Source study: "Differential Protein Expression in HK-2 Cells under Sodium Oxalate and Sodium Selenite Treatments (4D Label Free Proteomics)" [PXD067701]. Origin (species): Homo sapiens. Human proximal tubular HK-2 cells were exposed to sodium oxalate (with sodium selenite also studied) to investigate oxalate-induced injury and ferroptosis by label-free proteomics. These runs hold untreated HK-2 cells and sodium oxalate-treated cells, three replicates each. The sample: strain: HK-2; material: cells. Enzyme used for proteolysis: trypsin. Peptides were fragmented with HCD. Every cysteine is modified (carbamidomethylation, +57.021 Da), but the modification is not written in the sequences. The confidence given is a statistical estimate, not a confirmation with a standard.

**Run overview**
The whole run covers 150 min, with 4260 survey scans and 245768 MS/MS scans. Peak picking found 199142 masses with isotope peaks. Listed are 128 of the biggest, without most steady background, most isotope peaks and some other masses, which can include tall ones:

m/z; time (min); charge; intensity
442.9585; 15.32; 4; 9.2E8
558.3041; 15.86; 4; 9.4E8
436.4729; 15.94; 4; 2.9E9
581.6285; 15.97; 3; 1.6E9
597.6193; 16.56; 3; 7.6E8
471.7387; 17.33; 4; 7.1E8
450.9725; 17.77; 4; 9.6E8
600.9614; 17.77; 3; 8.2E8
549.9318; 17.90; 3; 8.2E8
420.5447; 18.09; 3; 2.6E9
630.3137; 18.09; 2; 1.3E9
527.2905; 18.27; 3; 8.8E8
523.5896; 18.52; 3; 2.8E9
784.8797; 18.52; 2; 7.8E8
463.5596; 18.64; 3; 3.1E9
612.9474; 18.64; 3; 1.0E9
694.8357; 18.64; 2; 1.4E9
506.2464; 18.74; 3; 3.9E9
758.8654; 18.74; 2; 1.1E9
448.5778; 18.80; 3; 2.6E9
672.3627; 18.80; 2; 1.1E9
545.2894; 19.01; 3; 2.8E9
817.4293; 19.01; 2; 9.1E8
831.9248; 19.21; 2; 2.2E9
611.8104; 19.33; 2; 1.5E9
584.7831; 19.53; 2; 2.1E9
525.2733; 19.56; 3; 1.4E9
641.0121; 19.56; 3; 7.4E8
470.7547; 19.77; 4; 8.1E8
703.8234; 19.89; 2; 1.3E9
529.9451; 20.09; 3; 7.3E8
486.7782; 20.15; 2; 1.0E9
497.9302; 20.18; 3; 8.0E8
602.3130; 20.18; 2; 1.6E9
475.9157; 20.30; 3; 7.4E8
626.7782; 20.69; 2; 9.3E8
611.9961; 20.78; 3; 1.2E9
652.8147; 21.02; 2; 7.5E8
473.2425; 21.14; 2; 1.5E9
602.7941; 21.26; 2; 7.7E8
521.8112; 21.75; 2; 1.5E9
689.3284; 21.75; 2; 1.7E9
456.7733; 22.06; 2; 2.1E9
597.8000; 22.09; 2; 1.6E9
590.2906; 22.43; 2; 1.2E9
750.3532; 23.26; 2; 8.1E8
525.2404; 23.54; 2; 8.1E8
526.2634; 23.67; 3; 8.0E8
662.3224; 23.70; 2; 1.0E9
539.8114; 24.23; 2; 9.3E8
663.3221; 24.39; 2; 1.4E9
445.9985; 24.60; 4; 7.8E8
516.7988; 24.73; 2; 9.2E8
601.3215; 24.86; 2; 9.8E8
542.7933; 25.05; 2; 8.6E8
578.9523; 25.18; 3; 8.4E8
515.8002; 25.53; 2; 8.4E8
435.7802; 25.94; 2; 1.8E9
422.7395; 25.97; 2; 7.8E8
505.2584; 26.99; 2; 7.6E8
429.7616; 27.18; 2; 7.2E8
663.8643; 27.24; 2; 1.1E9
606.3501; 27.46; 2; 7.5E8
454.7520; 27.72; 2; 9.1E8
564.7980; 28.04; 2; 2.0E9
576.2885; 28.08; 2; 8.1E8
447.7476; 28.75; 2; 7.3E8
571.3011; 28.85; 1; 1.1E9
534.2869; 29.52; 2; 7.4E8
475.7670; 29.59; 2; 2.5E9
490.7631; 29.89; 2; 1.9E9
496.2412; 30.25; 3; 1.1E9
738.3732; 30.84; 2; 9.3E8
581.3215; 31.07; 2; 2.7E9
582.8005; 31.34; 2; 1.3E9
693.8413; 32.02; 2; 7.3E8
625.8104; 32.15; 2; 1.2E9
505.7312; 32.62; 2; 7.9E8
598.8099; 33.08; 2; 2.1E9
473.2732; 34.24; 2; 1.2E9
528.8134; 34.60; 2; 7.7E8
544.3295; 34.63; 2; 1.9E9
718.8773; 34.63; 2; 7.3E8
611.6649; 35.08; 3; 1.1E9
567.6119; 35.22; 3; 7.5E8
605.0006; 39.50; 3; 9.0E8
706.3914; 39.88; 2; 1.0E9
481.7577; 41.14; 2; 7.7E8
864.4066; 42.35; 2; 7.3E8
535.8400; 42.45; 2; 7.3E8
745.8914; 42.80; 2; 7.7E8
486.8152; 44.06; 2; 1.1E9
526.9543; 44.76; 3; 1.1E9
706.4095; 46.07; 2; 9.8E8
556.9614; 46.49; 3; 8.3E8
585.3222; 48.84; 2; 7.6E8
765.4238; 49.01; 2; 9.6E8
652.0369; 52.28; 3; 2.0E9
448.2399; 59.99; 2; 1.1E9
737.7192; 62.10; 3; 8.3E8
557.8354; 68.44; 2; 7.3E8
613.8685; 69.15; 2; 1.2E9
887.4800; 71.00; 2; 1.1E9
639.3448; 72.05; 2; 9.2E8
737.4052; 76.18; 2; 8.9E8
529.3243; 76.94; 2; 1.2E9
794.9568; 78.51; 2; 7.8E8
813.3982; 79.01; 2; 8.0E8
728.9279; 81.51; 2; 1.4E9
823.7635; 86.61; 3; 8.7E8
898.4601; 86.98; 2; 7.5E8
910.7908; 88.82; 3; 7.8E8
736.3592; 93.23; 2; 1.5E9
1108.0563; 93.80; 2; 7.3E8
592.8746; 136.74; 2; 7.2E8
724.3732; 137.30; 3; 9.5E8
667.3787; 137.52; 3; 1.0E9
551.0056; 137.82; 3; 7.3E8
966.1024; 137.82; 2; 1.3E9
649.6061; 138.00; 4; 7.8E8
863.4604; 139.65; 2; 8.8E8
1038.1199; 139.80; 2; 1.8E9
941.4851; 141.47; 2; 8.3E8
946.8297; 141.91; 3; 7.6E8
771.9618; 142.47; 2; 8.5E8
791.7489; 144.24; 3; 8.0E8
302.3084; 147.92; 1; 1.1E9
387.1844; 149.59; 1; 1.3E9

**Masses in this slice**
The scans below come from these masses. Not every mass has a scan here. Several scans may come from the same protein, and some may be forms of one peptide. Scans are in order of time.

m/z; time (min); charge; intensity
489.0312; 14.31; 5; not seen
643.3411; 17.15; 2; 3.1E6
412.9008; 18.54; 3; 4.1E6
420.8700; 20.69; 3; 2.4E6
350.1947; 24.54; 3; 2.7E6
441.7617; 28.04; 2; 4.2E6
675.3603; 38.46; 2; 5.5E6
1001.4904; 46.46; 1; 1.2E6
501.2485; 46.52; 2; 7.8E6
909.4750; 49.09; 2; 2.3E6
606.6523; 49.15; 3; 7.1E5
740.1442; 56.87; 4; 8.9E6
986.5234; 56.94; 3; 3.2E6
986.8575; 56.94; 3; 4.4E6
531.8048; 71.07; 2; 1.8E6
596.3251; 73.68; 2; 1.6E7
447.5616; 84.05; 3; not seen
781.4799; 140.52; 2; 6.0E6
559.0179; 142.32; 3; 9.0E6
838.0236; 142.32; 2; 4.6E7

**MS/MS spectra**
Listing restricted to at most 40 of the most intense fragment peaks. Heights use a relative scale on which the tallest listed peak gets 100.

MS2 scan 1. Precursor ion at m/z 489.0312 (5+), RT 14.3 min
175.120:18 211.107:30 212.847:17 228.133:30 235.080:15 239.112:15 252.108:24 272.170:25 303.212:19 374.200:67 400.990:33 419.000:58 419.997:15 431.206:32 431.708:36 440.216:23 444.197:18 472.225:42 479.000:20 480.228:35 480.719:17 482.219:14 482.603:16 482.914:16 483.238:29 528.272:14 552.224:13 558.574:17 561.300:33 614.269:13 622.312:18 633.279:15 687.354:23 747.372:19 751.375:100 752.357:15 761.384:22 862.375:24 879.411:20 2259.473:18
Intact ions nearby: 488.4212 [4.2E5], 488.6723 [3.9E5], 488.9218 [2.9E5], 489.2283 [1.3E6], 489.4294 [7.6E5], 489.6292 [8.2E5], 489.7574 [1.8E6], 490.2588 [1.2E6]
Best hit: unknown

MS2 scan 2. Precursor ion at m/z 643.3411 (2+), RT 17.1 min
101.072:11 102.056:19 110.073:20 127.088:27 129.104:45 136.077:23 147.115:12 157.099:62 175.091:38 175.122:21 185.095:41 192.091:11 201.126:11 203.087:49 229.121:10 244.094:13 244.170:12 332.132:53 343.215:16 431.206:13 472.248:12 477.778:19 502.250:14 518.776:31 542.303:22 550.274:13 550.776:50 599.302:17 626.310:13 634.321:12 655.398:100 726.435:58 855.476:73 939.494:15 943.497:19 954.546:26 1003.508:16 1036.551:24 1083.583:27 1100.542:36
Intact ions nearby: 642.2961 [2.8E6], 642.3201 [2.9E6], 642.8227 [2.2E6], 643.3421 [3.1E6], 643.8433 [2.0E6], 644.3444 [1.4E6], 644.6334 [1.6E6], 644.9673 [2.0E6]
Best hit: AMEVEAPSKPAR
P(correct): 99%
From: Uncharacterized protein C11orf98 (C11orf98, E9PRG8)
Marked peaks: 655.398 -> y6, 855.476 -> y8, 157.099 -> internal PS-CO, 726.435 -> y7, 332.132 -> b3, 203.087 -> b2, 185.095 -> internal PS, 175.091 -> a2, 1083.583 -> y10, 954.546 -> y9, 542.303 -> y10++, 175.122 -> y1, 477.778 -> y9++, 102.056 -> E immonium, 599.302 -> y11-NH3++, 343.215 -> y3, 431.206 -> b4, 201.126 -> internal EV-CO, 229.121 -> internal EV

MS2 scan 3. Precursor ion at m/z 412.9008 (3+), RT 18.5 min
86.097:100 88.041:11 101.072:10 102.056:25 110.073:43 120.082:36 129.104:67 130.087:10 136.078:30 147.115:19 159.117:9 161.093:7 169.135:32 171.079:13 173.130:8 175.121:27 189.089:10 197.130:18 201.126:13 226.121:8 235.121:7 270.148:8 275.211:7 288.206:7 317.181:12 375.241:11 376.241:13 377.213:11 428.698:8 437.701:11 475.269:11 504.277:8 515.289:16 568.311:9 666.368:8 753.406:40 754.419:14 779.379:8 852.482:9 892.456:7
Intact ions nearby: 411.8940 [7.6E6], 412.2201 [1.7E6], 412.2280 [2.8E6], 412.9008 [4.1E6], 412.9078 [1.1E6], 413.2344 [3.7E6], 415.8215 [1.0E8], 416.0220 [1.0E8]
Best hit: STVPVSGPSHLR
P(correct): 99%
From: Putative hydrolase DDAH2 (DDAH2, O95865)
Marked peaks: 86.097 -> L/I immonium, 110.073 -> H immonium, 753.406 -> y7, 175.121 -> y1, 171.079 -> b2-H2O, 317.181 -> y9+++, 475.269 -> y9++, 377.213 -> y7++, 189.089 -> b2, 852.482 -> y8, 666.368 -> y6, 270.148 -> b3-H2O, 161.093 -> a2, 288.206 -> y2

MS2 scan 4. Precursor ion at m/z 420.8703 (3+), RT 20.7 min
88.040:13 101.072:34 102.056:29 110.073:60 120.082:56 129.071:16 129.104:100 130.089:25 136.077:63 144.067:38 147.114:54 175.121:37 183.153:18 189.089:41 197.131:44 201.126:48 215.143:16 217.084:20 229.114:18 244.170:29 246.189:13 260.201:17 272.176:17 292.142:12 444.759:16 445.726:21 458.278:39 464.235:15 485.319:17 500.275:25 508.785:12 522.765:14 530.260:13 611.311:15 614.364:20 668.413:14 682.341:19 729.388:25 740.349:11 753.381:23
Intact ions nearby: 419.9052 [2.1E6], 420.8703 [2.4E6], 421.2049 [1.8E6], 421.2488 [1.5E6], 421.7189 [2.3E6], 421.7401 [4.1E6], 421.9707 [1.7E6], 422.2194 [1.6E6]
Best hit: DTPGHAAFSAMR
P(correct): 99%
From: Translation initiation factor IF-2, mitochondrial (MTIF2, P46199)
Marked peaks: 110.073 -> H immonium, 120.082 -> F immonium, 189.089 -> a2, 175.121 -> y1, 753.381 -> y7, 445.726 -> y8++, 217.084 -> b2, 682.341 -> y6, 611.311 -> y5, 464.235 -> y4, 522.765 -> y10++, 88.040 -> a1, 292.142 -> internal PGH

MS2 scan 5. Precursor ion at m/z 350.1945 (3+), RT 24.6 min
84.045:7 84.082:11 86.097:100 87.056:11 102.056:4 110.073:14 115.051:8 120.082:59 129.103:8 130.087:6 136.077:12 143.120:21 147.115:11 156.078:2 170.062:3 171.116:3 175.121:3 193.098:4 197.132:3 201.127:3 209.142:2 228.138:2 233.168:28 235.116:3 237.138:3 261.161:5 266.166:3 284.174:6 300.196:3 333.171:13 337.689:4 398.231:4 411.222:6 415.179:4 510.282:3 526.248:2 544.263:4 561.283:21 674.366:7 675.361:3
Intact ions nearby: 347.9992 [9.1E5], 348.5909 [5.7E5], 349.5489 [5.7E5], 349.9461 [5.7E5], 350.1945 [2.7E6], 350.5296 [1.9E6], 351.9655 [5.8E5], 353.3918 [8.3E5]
Best hit: GGLFIYNHK
P(correct): 99%
From: AP-2 complex subunit mu (AP2M1, Q96CW1)
Marked peaks: 86.097 -> L/I immonium, 120.082 -> F immonium, 233.168 -> internal LF-CO, 561.283 -> y4, 143.120 -> internal GL-CO, 110.073 -> H immonium, 136.077 -> Y immonium, 147.115 -> y1, 84.082 -> K-NH3 immonium, 87.056 -> a2, 129.103 -> y1-H2O, 115.051 -> b2, 674.366 -> y5, 284.174 -> y2, 130.087 -> y1-NH3, 411.222 -> y6++, 261.161 -> internal LF, 415.179 -> internal YNH, 544.263 -> y4-NH3, 337.689 -> y5++, 171.116 -> internal GL, 266.166 -> y2-H2O, 228.138 -> b3

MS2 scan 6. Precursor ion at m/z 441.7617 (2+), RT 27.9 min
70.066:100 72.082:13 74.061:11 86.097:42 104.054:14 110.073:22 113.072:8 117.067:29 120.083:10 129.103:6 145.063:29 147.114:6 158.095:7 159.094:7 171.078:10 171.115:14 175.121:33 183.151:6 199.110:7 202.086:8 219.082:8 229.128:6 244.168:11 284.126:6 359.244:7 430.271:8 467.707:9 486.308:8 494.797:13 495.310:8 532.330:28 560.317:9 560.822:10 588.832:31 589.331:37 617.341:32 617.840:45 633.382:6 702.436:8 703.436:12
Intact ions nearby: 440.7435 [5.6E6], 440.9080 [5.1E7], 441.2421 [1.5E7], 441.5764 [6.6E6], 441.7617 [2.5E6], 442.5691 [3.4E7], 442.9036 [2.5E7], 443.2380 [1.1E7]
Best hit: unknown

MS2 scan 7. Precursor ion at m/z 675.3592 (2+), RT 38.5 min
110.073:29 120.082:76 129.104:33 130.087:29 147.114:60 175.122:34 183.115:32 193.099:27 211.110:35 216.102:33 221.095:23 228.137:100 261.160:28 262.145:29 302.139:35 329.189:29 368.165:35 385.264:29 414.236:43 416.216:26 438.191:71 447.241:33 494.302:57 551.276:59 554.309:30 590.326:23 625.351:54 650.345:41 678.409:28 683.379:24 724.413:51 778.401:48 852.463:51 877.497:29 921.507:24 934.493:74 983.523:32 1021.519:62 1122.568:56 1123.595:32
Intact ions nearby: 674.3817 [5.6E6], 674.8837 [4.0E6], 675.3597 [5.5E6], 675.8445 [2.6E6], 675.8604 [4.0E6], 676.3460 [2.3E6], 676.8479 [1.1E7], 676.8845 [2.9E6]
Best hit: LNTSGVQVICMK
P(correct): 99%
From: AP-2 complex subunit mu (AP2M1, Q96CW1)
Marked peaks: 228.137 -> b2, 934.493 -> y8, 438.191 -> y3, 1021.519 -> y9, 147.114 -> y1, 551.276 -> y4, 1122.568 -> y10, 778.401 -> y6, 650.345 -> y5, 211.110 -> b2-NH3, 129.104 -> y1-H2O, 216.102 -> internal NT, 554.309 -> b6-H2O, 329.189 -> b3, 130.087 -> y1-NH3, 416.216 -> b4

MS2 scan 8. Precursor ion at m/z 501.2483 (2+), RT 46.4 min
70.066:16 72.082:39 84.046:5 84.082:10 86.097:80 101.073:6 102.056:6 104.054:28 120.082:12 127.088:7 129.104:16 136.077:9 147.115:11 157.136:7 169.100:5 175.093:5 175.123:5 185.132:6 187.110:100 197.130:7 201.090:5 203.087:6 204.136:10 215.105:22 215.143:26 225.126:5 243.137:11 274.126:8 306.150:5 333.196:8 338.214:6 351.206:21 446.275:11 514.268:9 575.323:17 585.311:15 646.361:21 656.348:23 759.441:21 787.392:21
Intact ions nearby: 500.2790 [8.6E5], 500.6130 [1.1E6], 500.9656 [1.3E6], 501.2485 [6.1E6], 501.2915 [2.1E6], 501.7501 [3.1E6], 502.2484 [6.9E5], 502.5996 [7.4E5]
Best hit: DVMAAYFGK
P(correct): 99%
From: AP-2 complex subunit mu (AP2M1, Q96CW1)
Marked peaks: 187.110 -> a2, 72.082 -> V immonium, 104.054 -> M immonium, 656.348 -> y6, 215.105 -> b2, 351.206 -> y3, 787.392 -> y7, 129.104 -> y1-H2O, 585.311 -> y5, 120.082 -> F immonium, 147.115 -> y1, 204.136 -> y2, 84.082 -> K-NH3 immonium, 514.268 -> y4, 136.077 -> Y immonium, 333.196 -> y3-H2O, 274.126 -> internal MAA, 203.087 -> internal MA, 175.093 -> internal MA-CO, 306.150 -> internal AAY

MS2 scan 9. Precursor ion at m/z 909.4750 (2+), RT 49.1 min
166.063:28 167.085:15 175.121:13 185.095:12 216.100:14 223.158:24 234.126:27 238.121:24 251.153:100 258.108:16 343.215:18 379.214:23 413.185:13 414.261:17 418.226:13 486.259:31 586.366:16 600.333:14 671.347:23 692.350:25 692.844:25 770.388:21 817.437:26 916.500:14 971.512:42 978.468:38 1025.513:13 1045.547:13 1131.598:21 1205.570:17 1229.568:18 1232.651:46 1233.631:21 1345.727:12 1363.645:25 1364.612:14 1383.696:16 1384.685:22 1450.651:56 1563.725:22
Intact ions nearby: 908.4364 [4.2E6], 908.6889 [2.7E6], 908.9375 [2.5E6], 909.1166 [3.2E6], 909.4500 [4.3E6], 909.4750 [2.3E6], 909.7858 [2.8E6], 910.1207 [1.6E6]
Best hit: EQSQITSQVTGQIGWR
P(correct): 99%
From: AP-2 complex subunit mu (AP2M1, Q96CW1)
Marked peaks: 1232.651 -> y11, 817.437 -> y7, 1131.598 -> y10, 1383.696 -> b13-NH3, 258.108 -> b2, 916.500 -> y8, 175.121 -> y1, 418.226 -> y3, 1345.727 -> y12

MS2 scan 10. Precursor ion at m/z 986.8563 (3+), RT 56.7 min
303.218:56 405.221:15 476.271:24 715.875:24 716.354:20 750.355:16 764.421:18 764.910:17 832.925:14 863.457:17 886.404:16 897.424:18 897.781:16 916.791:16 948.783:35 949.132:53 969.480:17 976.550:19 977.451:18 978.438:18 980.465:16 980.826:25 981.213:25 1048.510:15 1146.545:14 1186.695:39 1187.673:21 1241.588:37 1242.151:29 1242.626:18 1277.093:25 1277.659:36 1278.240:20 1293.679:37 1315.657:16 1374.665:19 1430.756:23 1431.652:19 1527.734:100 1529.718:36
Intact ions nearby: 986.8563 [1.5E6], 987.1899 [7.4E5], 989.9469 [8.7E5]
Best hit: LPGHAGSIN[+0.9840]EVAFHPDEPIIISASSDKR
P(correct): 55%
Could also be: LPGHAGSINEVAFHPDEPIIISASSDKR with an M+1 precursor 25%
Deamidation and a 13C precursor both add about 1 Da.
From: U5 small nuclear ribonucleoprotein 40 kDa protein (SNRNP40, Q96DI7), if the peptide is right
Marked peaks (best match): 303.218 -> y2, 1186.695 -> y11, 1277.659 -> y24++, 980.826 -> p-H2O+++, 476.271 -> b5, 715.875 -> y13++, 1430.756 -> y13, 716.354 -> b14++, 976.550 -> y9, 1374.665 -> y26++, 977.451 -> b10, 863.457 -> y8, 897.781 -> y25+++, 916.791 -> y26+++, 1048.510 -> b20++, 405.221 -> b4, 832.925 -> y15++

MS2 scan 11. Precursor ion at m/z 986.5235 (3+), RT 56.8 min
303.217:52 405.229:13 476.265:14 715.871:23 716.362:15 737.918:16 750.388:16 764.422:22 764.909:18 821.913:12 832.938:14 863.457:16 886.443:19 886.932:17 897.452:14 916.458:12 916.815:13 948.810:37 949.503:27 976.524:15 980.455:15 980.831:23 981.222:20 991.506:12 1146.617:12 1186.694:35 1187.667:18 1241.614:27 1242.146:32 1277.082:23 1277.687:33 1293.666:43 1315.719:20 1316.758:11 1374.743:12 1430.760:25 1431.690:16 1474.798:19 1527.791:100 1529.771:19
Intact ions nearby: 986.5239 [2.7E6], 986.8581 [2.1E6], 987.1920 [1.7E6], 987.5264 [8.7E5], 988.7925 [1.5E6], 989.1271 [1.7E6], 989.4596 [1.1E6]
Best hit: LPGHAGSINEVAFHPDEPIIISASSDKR
P(correct): 90%
From: U5 small nuclear ribonucleoprotein 40 kDa protein (SNRNP40, Q96DI7)
Marked peaks: 1527.791 -> b15, 303.217 -> y2, 1293.666 -> b13, 1186.694 -> y11, 1241.614 -> y23++, 1430.760 -> y13, 980.831 -> p-NH3+++, 715.871 -> b14++, 764.422 -> y14++, 1315.719 -> y12, 886.443 -> b17++, 863.457 -> y8, 750.388 -> y7, 476.265 -> b5, 897.452 -> y16-H2O++, 832.938 -> y15++, 405.229 -> b4, 821.913 -> b16++, 991.506 -> b19++, 1146.617 -> b12

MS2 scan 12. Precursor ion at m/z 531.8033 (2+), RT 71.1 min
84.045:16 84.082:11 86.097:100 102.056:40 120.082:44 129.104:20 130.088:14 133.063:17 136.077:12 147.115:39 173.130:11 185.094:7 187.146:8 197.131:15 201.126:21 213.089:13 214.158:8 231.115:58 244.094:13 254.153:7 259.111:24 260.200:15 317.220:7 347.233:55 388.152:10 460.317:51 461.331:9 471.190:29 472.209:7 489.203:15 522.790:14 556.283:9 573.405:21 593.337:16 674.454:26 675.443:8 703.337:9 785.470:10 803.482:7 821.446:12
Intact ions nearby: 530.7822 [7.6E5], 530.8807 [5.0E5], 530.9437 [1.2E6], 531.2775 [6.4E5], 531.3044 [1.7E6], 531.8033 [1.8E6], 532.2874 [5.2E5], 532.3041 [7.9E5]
Best hit: QIDIFEGIK
P(correct): 99%
From: Succinate--CoA ligase [GDP-forming] subunit beta, mitochondrial (SUCLG2, Q96I99)
Marked peaks: 86.097 -> L/I immonium, 120.082 -> F immonium, 102.056 -> E immonium, 147.115 -> y1, 129.104 -> y1-H2O, 593.337 -> y5, 84.045 -> E-H2O immonium, 260.200 -> y2, 130.088 -> y1-NH3, 522.790 -> p-H2O++, 821.446 -> y7, 84.082 -> K-NH3 immonium, 214.158 -> a2, 317.220 -> y3

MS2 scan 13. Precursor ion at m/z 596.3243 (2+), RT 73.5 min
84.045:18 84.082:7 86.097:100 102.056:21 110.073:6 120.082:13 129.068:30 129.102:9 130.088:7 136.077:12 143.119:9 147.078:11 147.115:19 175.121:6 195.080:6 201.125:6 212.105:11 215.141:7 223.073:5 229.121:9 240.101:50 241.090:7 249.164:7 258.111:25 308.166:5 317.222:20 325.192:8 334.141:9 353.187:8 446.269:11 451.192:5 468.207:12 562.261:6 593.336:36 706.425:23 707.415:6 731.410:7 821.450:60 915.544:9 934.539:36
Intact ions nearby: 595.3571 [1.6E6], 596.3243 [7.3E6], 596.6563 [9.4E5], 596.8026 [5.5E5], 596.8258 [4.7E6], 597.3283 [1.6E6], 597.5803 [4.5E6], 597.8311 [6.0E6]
Relative to scan 12, the neutral mass is about 129.04 Da heavier. Recurring here: scan 12's y1, y3, y5 and y7.
Best hit: EQIDIFEGIK
P(correct): 99%
From: Succinate--CoA ligase [GDP-forming] subunit beta, mitochondrial (SUCLG2, Q96I99)
Marked peaks: 86.097 -> L/I immonium, 821.450 -> y7, 240.101 -> b2-H2O, 593.336 -> y5, 934.539 -> y8, 258.111 -> b2, 706.425 -> y6, 102.056 -> a1, 317.222 -> y3, 147.115 -> y1, 84.045 -> E-H2O immonium, 120.082 -> F immonium, 446.269 -> y4, 229.121 -> internal ID, 129.102 -> y1-H2O, 353.187 -> b3-H2O, 84.082 -> K-NH3 immonium, 130.088 -> y1-NH3, 201.125 -> internal ID-CO

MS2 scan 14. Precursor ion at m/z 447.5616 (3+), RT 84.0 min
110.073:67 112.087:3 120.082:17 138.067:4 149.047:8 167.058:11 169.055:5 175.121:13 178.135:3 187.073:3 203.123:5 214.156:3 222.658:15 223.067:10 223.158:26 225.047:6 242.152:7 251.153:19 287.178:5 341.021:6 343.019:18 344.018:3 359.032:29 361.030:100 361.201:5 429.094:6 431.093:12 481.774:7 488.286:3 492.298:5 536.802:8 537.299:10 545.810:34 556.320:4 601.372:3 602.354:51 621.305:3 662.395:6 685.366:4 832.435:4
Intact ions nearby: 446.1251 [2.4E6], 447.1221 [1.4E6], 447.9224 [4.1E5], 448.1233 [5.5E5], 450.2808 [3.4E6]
Best hit: EEHDKEERIR
P(correct): 90%
From: Epsin-1 (EPN1, Q9Y6I3)
Marked peaks: 110.073 -> H immonium, 222.658 -> y3++, 175.121 -> y1, 287.178 -> y4++, 685.366 -> y5-NH3, 556.320 -> y4-NH3, 112.087 -> R-NH3 immonium

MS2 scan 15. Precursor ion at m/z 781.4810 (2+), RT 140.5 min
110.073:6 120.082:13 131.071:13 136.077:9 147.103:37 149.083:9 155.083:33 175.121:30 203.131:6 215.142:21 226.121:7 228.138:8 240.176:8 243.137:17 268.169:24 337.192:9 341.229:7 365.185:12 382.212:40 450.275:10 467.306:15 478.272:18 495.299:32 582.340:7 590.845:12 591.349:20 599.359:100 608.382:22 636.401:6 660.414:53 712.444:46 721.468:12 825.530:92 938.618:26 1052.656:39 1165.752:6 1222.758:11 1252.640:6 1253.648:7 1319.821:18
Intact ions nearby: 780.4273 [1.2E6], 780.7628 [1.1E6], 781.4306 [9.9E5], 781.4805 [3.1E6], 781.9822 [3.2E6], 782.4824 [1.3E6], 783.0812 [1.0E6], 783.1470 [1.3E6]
Best hit: LEPGLNILIPVLDR
P(correct): 99%
From: Stomatin-like protein 2, mitochondrial (STOML2, Q9UJZ1)
Marked peaks: 599.359 -> y5, 825.530 -> y7, 660.414 -> y12++, 712.444 -> y6, 382.212 -> internal PGLN, 1052.656 -> y9, 155.083 -> internal PG, 495.299 -> internal PGLNI, 175.121 -> y1, 938.618 -> y8, 268.169 -> internal PGL, 608.382 -> internal PGLNIL, 215.142 -> a2, 1319.821 -> y12, 243.137 -> b2, 1222.758 -> y11, 228.138 -> internal LN, 1165.752 -> y10

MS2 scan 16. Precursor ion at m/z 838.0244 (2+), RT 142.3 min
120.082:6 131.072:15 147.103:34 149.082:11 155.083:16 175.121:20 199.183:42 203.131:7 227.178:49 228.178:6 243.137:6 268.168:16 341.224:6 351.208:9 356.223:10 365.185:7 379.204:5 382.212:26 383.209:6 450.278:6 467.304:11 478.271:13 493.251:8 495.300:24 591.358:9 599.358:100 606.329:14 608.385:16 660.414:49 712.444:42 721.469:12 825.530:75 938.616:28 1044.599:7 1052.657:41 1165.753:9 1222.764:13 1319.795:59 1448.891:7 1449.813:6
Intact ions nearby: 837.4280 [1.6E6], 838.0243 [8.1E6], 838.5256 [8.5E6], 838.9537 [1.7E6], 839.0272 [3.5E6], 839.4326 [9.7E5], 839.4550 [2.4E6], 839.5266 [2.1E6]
Compared with scan 15, the neutral mass is about 113.09 Da heavier. The peaks in common include scan 15's y5, y6, y7, y8, y9, y10, y11 and y12++. Shifted by that mass: that scan's b2 to 356.223 (b3 here).
Best hit: ILEPGLNILIPVLDR
P(correct): 99%
From: Stomatin-like protein 2, mitochondrial (STOML2, Q9UJZ1)
Marked peaks: 599.358 -> y5, 825.530 -> y7, 660.414 -> y12++, 227.178 -> b2, 199.183 -> a2, 712.444 -> y6, 1052.657 -> y9, 938.616 -> y8, 382.212 -> internal PGLN, 495.300 -> internal PGLNI, 175.121 -> y1, 155.083 -> internal PG, 268.168 -> internal PGL, 608.385 -> internal PGLNIL, 1222.764 -> y11, 356.223 -> b3, 1165.753 -> y10, 243.137 -> internal LE, 341.224 -> internal LNI

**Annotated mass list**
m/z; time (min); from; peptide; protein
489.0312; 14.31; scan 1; unlabelled; -
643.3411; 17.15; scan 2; AMEVEAPSKPAR; C11orf98
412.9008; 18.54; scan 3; STVPVSGPSHLR; DDAH2
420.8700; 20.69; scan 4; DTPGHAAFSAMR; MTIF2
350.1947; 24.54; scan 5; GGLFIYNHK; AP2M1
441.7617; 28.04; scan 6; unlabelled; -
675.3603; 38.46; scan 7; LNTSGVQVICMK; AP2M1
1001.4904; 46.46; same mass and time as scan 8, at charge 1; DVMAAYFGK; AP2M1
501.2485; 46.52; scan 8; DVMAAYFGK; AP2M1
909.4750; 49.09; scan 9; EQSQITSQVTGQIGWR; AP2M1
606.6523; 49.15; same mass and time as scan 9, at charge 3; EQSQITSQVTGQIGWR; AP2M1
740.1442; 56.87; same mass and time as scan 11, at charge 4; LPGHAGSINEVAFHPDEPIIISASSDKR; SNRNP40
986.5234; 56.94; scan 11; LPGHAGSINEVAFHPDEPIIISASSDKR; SNRNP40
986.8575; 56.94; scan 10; LPGHAGSIN[+0.9840]EVAFHPDEPIIISASSDKR (uncertain); SNRNP40, if the peptide is right
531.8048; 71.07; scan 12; QIDIFEGIK; SUCLG2
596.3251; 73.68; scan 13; EQIDIFEGIK; SUCLG2
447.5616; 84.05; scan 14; EEHDKEERIR; EPN1
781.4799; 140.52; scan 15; LEPGLNILIPVLDR; STOML2
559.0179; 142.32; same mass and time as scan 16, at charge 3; ILEPGLNILIPVLDR; STOML2
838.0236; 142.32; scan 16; ILEPGLNILIPVLDR; STOML2

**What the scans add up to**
- Scans 5, 7, 8 and 9: 4 peptides of AP-2 complex subunit mu (AP2M1, Q96CW1). These scans cover residues 3-11, 87-95, 147-162 and 328-339 of its 435 residues.
- Scans 12 and 13: 2 peptides of Succinate--CoA ligase [GDP-forming] subunit beta, mitochondrial (SUCLG2, Q96I99). These scans cover residues 191-200 of its 432 residues.
- Scans 15 and 16: 2 peptides of Stomatin-like protein 2, mitochondrial (STOML2, Q9UJZ1). These scans cover residues 58-72 of its 356 residues.